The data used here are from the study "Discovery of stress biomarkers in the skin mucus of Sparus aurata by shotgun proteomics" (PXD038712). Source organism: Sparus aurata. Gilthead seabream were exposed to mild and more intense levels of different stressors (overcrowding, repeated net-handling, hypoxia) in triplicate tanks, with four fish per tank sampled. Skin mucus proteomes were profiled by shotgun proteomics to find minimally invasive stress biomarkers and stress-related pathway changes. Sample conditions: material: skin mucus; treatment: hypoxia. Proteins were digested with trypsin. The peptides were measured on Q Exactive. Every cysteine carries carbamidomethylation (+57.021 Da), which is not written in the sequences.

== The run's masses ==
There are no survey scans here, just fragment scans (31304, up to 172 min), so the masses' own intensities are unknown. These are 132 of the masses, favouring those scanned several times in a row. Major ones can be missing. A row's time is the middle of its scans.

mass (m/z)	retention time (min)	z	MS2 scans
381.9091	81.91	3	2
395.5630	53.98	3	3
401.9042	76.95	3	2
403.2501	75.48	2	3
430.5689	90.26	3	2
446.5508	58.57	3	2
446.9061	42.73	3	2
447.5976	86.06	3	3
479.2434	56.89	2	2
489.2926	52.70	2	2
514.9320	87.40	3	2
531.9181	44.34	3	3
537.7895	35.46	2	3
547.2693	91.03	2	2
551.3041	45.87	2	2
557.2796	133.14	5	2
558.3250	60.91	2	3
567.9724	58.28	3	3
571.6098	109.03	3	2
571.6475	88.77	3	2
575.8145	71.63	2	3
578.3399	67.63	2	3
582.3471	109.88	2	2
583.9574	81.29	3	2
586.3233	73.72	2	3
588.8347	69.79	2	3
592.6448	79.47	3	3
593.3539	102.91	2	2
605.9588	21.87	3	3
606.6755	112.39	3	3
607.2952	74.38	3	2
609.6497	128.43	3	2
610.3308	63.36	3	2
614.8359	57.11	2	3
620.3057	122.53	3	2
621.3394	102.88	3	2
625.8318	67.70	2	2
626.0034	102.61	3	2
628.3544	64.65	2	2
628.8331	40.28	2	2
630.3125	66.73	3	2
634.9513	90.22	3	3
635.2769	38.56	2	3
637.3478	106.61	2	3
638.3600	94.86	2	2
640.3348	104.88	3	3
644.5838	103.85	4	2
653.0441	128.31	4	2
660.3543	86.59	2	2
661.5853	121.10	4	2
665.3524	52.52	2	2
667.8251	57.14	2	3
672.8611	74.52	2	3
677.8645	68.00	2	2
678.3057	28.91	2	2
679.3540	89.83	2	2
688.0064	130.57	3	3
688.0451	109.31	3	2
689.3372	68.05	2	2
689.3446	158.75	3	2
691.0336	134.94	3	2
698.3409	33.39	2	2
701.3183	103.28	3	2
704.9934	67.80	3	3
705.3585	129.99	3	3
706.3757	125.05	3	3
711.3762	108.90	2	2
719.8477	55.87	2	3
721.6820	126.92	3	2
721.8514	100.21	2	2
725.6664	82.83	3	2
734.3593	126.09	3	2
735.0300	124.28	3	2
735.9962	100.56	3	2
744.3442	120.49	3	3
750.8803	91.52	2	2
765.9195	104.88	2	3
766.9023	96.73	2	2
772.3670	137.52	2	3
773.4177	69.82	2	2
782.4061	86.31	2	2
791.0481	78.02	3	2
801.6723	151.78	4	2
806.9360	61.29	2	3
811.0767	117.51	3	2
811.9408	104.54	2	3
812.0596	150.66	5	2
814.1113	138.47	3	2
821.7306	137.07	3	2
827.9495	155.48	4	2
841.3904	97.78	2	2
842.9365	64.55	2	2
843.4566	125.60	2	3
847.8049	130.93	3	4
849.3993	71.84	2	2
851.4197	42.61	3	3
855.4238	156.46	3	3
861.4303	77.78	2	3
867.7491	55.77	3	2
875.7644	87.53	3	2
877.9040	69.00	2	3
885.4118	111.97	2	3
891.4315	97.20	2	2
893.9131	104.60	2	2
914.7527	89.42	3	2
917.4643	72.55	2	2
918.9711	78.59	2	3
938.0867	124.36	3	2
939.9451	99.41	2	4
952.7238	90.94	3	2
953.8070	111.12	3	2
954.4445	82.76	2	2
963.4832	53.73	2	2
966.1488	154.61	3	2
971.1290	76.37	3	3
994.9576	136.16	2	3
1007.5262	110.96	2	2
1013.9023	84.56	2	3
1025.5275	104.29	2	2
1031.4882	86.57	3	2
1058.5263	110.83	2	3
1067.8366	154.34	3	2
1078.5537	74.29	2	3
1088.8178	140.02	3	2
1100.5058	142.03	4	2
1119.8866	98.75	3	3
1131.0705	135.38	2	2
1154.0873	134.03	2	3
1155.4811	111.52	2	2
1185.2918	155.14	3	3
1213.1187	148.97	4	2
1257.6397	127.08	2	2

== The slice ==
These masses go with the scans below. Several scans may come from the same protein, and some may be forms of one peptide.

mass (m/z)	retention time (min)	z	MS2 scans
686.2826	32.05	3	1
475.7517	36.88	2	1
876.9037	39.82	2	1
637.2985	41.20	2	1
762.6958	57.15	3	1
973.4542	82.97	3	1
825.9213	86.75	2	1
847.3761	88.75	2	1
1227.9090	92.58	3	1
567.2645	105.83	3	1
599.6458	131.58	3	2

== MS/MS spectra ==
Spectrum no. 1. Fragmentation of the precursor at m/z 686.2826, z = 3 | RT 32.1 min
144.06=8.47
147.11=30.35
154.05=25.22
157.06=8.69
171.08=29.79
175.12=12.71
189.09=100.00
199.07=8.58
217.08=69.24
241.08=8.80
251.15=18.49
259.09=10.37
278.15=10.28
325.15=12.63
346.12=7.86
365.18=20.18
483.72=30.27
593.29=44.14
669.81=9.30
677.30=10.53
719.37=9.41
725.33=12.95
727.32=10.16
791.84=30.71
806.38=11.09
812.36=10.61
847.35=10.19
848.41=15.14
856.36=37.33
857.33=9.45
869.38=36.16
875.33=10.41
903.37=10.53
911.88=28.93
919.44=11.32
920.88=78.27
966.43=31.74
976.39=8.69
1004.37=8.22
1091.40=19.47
Annotation: y1 +K 147.11, y2 +M 278.15, y3 +S 365.18, y6 +SCL 725.33, y7 +S 812.36, y8 +G 869.38, y9 +P 966.43, y9^2 483.72, y12^2 +RES 669.81, y13^2 +D 727.32, y14^2 +E 791.84, y15^2 +E 856.36, y16^2 +E 920.88, b2 +SE 217.08, b3 +E 346.12, b7 875.33, b8 +E 1004.37, b9 +S 1091.40, y16-H2O^2 911.88, y17-H2O^2 976.39, b2-H2O 199.07, b7-H2O 857.33, a2 189.09, internal EE-H2O 241.08, internal EE 259.09
Possible sequences:
1) SEEEEDRESPGSSCLSMK: 99%
From: a variant or close relative of NACHT domain-containing protein (A0A671W4P2)

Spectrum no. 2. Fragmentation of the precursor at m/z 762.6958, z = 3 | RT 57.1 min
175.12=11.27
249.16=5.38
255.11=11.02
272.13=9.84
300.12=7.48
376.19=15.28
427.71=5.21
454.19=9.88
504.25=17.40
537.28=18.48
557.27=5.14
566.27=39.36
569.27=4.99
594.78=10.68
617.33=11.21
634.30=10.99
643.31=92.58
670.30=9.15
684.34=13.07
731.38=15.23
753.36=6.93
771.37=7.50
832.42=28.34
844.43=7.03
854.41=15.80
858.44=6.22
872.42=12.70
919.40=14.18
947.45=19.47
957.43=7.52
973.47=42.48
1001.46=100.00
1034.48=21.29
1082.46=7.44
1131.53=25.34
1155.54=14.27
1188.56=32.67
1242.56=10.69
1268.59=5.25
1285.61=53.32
Annotation: y1 +R 175.12, y3 +SN 376.19, y4 +Q 504.25, y5 +L 617.33, y6 +N 731.38, y7 +T 832.42, y8 +D 947.45, y9 +S 1034.48, y10 +P 1131.53, y10^2 566.27, y11 +G 1188.56, y11^2 594.78, y12 +P 1285.61, y12^2 643.31, b2 +DR 272.13, b5 +PPA 537.28, b6 +F 684.34, b7 +S 771.37, b8 +T 872.42, b9 +E 1001.46, b11 +PG 1155.54, y10-H2O^2 557.27, y12-NH3 1268.59, y12-H2O^2 634.30, b2-NH3 255.11, b7-H2O 753.36, b8-H2O 854.41, b8-H2O^2 427.71, b11-H2O^2 569.27, a8 844.43, a9 973.47, internal PSD 300.12, internal PGPSD 454.19
Possible sequences:
1) DRPPAFSTEPGPSDTNLQSNR: 99%
From: a variant or close relative of NACHT domain-containing protein (A0A671W4P2)

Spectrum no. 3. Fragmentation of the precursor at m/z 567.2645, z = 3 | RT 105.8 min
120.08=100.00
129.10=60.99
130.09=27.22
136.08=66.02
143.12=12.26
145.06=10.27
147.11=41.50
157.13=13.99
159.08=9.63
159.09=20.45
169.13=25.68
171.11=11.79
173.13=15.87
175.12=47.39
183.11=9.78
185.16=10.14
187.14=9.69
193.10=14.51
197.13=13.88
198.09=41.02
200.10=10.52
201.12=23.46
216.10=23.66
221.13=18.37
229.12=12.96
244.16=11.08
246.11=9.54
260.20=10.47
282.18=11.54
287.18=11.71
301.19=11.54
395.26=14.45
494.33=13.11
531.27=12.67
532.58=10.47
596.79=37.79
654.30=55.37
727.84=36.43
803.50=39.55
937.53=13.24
Annotation: y1 +R 175.12, y4^2 +RLE 287.18, y8^2 531.27, y9^2 +M 596.79, y10^2 +D 654.30, y11^2 +F 727.84, b2 +SG 145.06, b3 +T 246.11, imm(F) 120.08
Possible sequences:
1) SGTFDMLEMDRLER: 99%
From: 4'-phosphopantetheine phosphatase (PANK4, A0A671U3F7)

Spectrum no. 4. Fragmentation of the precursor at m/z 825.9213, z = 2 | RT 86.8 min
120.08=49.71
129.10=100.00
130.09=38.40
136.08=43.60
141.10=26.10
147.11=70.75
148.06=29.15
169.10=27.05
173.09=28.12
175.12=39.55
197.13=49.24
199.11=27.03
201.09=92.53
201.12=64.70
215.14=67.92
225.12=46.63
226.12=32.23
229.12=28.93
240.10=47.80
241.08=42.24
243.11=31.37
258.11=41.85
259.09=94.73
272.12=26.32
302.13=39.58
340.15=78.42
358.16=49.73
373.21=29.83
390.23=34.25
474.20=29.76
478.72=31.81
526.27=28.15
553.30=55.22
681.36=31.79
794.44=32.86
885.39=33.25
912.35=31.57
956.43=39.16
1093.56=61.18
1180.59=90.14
Annotation: y1 +K 147.11, y4 +SGV 390.23, y5 +Y 553.30, y6 +Q 681.36, y7 +L 794.44, y10 +GNQ 1093.56, y11 +S 1180.59, b3 +ELD 358.16, y1-H2O 129.10, y1-NH3 130.09, y4-NH3 373.21, b2-H2O 225.12, b3-H2O 340.15, a2 215.14, imm(Y) 136.08
Possible sequences:
1) ELDLSGNQLQYSGVK: 99%
From: a variant or close relative of NACHT domain-containing protein (A0A671W4P2)

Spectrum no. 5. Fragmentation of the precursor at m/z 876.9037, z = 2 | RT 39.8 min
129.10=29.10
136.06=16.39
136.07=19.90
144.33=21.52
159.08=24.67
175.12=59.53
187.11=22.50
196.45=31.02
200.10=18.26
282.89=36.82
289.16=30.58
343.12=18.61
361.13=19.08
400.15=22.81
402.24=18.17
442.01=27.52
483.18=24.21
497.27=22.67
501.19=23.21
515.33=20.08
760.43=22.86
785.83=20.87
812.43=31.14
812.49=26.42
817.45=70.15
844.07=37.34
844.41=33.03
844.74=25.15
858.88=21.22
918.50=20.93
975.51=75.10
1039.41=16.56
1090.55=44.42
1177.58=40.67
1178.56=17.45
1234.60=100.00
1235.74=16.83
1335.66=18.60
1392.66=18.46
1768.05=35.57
Annotation: y1 +R 175.12, y2 +N 289.16, y3 +L 402.24, y4 +L 515.33, y7 +SGT 760.43, y8 +G 817.45, y9 +T 918.50, y10 +G 975.51, y11 +D 1090.55, y12 +S 1177.58, y13 +G 1234.60, y14 +T 1335.66, y15 +G 1392.66, b2 +TG 159.08, b4 +SD 361.13, b4-H2O 343.12, b5-H2O 400.15, b6-H2O 501.19
Possible sequences:
1) TGSDGTGSDGTGSGTLLNR: 99%
From: a variant or close relative of NACHT domain-containing protein (A0A671W4P2)

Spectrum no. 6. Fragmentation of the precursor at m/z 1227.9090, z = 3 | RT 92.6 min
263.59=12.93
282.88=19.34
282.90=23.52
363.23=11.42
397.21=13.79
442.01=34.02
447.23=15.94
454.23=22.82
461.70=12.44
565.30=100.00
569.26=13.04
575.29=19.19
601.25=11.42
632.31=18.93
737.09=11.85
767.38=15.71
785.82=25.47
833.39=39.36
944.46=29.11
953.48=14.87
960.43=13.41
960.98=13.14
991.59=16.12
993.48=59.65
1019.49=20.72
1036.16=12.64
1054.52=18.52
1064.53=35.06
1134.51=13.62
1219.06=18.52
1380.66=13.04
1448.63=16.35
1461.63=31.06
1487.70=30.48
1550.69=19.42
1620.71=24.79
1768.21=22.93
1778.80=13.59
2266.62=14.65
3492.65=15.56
Annotation: y4 447.23, y6 +GA 575.29, y7 +G 632.31, y9 +NS 833.39, y11 +SV 1019.49, y12 +D 1134.51, y15 +NEA 1448.63, y17 +AT 1620.71, y19 +SA 1778.80
Possible sequences:
1) GSSTPDNLSNAQSGSNLSLASAATNEADSVNSGGAGSQR selected as M+2: 45%
2) GSSTPDNLSN(deam)AQSGSNLSLASAATNEADSVNSGGAGSQR selected as M+1: 5%
Deamidation and a 13C precursor both add about 1 Da.
From: Calmodulin regulated spectrin-associated protein 1b (CAMSAP1, A0A671XZ09), if the peptide is right

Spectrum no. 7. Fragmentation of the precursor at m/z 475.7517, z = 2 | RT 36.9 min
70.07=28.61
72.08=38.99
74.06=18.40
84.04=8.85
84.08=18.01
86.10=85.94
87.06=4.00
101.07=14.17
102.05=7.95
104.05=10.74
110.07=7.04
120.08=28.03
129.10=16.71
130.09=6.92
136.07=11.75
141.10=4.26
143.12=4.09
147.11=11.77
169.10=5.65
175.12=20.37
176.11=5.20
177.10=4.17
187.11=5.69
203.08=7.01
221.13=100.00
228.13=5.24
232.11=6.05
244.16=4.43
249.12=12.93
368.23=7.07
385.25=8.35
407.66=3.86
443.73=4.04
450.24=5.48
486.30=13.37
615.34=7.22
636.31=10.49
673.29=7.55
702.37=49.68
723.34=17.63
Annotation: y1 +R 175.12, y3 +PI 385.25, y4 +T 486.30, y5 +E 615.34, y6 +S 702.37, b2 +TF 249.12, y3-NH3 368.23, a1 74.06, a2 221.13, imm(P) 70.07, imm(E-H2O) 84.04, imm(L/I) 86.10, imm(E) 102.05, imm(F) 120.08
Possible sequences:
1) TFSETPIR: 99%
From: NACHT domain-containing protein (A0A671W4P2)

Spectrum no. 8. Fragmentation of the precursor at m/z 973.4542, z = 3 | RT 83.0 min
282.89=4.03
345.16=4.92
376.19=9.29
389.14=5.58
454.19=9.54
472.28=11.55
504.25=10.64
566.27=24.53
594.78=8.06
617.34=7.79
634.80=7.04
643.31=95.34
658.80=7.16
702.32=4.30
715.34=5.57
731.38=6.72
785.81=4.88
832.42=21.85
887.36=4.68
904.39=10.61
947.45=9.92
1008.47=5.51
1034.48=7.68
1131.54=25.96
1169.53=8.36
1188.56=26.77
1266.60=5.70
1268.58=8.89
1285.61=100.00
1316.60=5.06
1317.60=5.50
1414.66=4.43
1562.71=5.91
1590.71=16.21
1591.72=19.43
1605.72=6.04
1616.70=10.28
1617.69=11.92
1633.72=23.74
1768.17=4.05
Compared with scan 2, this peptide measures about 632.28 Da heavier. The peaks in common include scan 2's y8, y9, y10, y10^2, y11, y11^2, y12 and y12^2. Moved by the same mass: scan 2's b5 to 1169.53 (b10 here), b6 to 1316.60 (b11 here), b9 to 1633.72 (b14 here).
Annotation: y3 +SNR 376.19, y4 +Q 504.25, y5 +L 617.34, y6 +N 731.38, y7 +T 832.42, y8 +D 947.45, y9 +S 1034.48, y10 +P 1131.54, y10^2 566.27, y11 +G 1188.56, y11^2 594.78, y12 +P 1285.61, y12^2 643.31, y13 +E 1414.66, b3 +SDW 389.14, b7 904.39, b10 +PPA 1169.53, b11 +F 1316.60, b11^2 658.80, b12^2 +S 702.32, b14 +TE 1633.72, y12-NH3 1268.58, y12-NH3^2 634.80, b7-NH3 887.36, b14-NH3 1616.70, a14 1605.72, internal PGPSD 454.19, b11 M+1 1317.60, b14-NH3 M+1 1617.69
Possible sequences:
1) SDWSR(cit)DRPPAFSTEPGPSDTNLQSNR: 50%
2) SDWSRDR(cit)PPAFSTEPGPSDTNLQSNR: 40%
The fragments leave the site open.
From: a variant or close relative of NACHT domain-containing protein (A0A671W4P2)

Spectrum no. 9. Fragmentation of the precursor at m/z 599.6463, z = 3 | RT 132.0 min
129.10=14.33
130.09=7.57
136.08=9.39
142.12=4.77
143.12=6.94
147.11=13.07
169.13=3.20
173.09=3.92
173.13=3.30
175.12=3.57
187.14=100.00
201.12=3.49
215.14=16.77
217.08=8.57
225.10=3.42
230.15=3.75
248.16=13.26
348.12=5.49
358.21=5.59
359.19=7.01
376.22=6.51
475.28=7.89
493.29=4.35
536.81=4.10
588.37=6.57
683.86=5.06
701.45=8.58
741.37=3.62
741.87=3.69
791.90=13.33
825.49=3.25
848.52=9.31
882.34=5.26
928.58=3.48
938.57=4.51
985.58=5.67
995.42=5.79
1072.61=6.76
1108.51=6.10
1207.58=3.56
Annotation: y1 +K 147.11, y2 +T 248.16, y3 +Q 376.22, y4 +V 475.28, y5 +L 588.37, y6 +L 701.45, y7 +F 848.52, y8 +H 985.58, y8^2 493.29, y9 +S 1072.61, y9^2 536.81, y11^2 +MY 683.86, y12^2 +D 741.37, y13^2 +T 791.90, b2 +TL 215.14, y1-H2O 129.10, y1-NH3 130.09, y2-H2O 230.15, y3-H2O 358.21, y3-NH3 359.19, a2 187.14, internal TD 217.08, internal SH 225.10, internal TDM 348.12, imm(Y) 136.08, y12^2 M+1 741.87
Possible sequences:
1) TLTDMYSHFLLVQTK: 99%
From: NACHT domain-containing protein (A0A671W4P2)

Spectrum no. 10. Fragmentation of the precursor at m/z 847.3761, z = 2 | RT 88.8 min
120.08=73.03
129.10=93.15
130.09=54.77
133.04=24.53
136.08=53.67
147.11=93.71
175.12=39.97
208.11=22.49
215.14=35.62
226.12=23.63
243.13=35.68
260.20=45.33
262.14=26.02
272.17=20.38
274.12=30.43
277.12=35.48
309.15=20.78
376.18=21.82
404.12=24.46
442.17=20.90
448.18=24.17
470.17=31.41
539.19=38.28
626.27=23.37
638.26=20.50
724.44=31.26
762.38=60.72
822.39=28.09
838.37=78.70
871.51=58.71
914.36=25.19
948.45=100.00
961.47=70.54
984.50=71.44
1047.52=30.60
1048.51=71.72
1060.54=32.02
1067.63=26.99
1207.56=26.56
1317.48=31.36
Annotation: y1 +K 147.11, y2 +L 260.20, y6 762.38, y7 +W 948.45, y8 +V 1047.52, y9 +C 1207.56, b2 +QP 226.12, y1-H2O 129.10, y1-NH3 130.09, b2-H2O 208.11, b3-H2O 309.15, b4-NH3 470.17, b7-H2O 914.36, b10-H2O 1317.48, p-H2O^2 838.37, internal CQD 404.12, imm(C(cam)) 133.04
Possible sequences:
1) QPTCCVWCQDVLK: 99%
From: NACHT domain-containing protein (A0A671W4P2)

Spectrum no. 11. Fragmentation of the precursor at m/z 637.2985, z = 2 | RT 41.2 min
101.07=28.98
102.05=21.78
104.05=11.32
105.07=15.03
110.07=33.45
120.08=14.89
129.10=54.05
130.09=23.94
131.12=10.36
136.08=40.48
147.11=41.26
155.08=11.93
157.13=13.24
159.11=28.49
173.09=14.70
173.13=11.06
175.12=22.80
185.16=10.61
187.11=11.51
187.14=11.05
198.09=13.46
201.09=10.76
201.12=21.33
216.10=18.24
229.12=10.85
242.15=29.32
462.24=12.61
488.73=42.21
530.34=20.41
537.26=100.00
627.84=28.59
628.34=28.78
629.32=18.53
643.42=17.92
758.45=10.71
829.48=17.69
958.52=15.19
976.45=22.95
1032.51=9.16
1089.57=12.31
Annotation: y1 +K 147.11, y4 +PSM 462.24, y9 976.45, y9^2 488.73, y10^2 +P 537.26, b2 +AE 201.09, y1-H2O 129.10, y1-NH3 130.09, a2 173.09, imm(E) 102.05, imm(M) 104.05
Possible sequences:
1) AEPPGSICPSMK: 90%
From: NACHT domain-containing protein (A0A671W4P2)
Probably co-isolated: QSVEADIGGLRK (2+), giving b2 216.10, y5 530.34, y6 643.42, y7 758.45, y8 829.48, y9 958.52

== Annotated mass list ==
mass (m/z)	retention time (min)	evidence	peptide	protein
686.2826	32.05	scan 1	SEEEEDRESPGSSCLSMK	a variant or close relative of NACHT domain-containing protein (A0A671W4P2)
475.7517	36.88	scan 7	TFSETPIR	NACHT domain-containing protein (A0A671W4P2)
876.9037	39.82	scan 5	TGSDGTGSDGTGSGTLLNR	a variant or close relative of NACHT domain-containing protein (A0A671W4P2)
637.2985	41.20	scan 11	AEPPGSICPSMK	NACHT domain-containing protein (A0A671W4P2)
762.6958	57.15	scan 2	DRPPAFSTEPGPSDTNLQSNR	a variant or close relative of NACHT domain-containing protein (A0A671W4P2)
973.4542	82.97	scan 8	SDWSR(cit)DRPPAFSTEPGPSDTNLQSNR (site uncertain)	a variant or close relative of NACHT domain-containing protein (A0A671W4P2)
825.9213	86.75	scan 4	ELDLSGNQLQYSGVK	a variant or close relative of NACHT domain-containing protein (A0A671W4P2)
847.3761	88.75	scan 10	QPTCCVWCQDVLK	NACHT domain-containing protein (A0A671W4P2)
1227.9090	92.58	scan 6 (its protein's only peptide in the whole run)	GSSTPDNLSNAQSGSNLSLASAATNEADSVNSGGAGSQR selected as M+2 (only a guess)	CAMSAP1, if the peptide is right (rests on one peptide)
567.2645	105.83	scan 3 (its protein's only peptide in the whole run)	SGTFDMLEMDRLER	PANK4 (rests on one peptide)
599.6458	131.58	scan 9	TLTDMYSHFLLVQTK	NACHT domain-containing protein (A0A671W4P2)

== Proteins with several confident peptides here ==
- Scans 1, 2, 4, 5, 7, 8, 9, 10 and 11: 9 peptides of NACHT domain-containing protein (A0A671W4P2) or of its close relatives.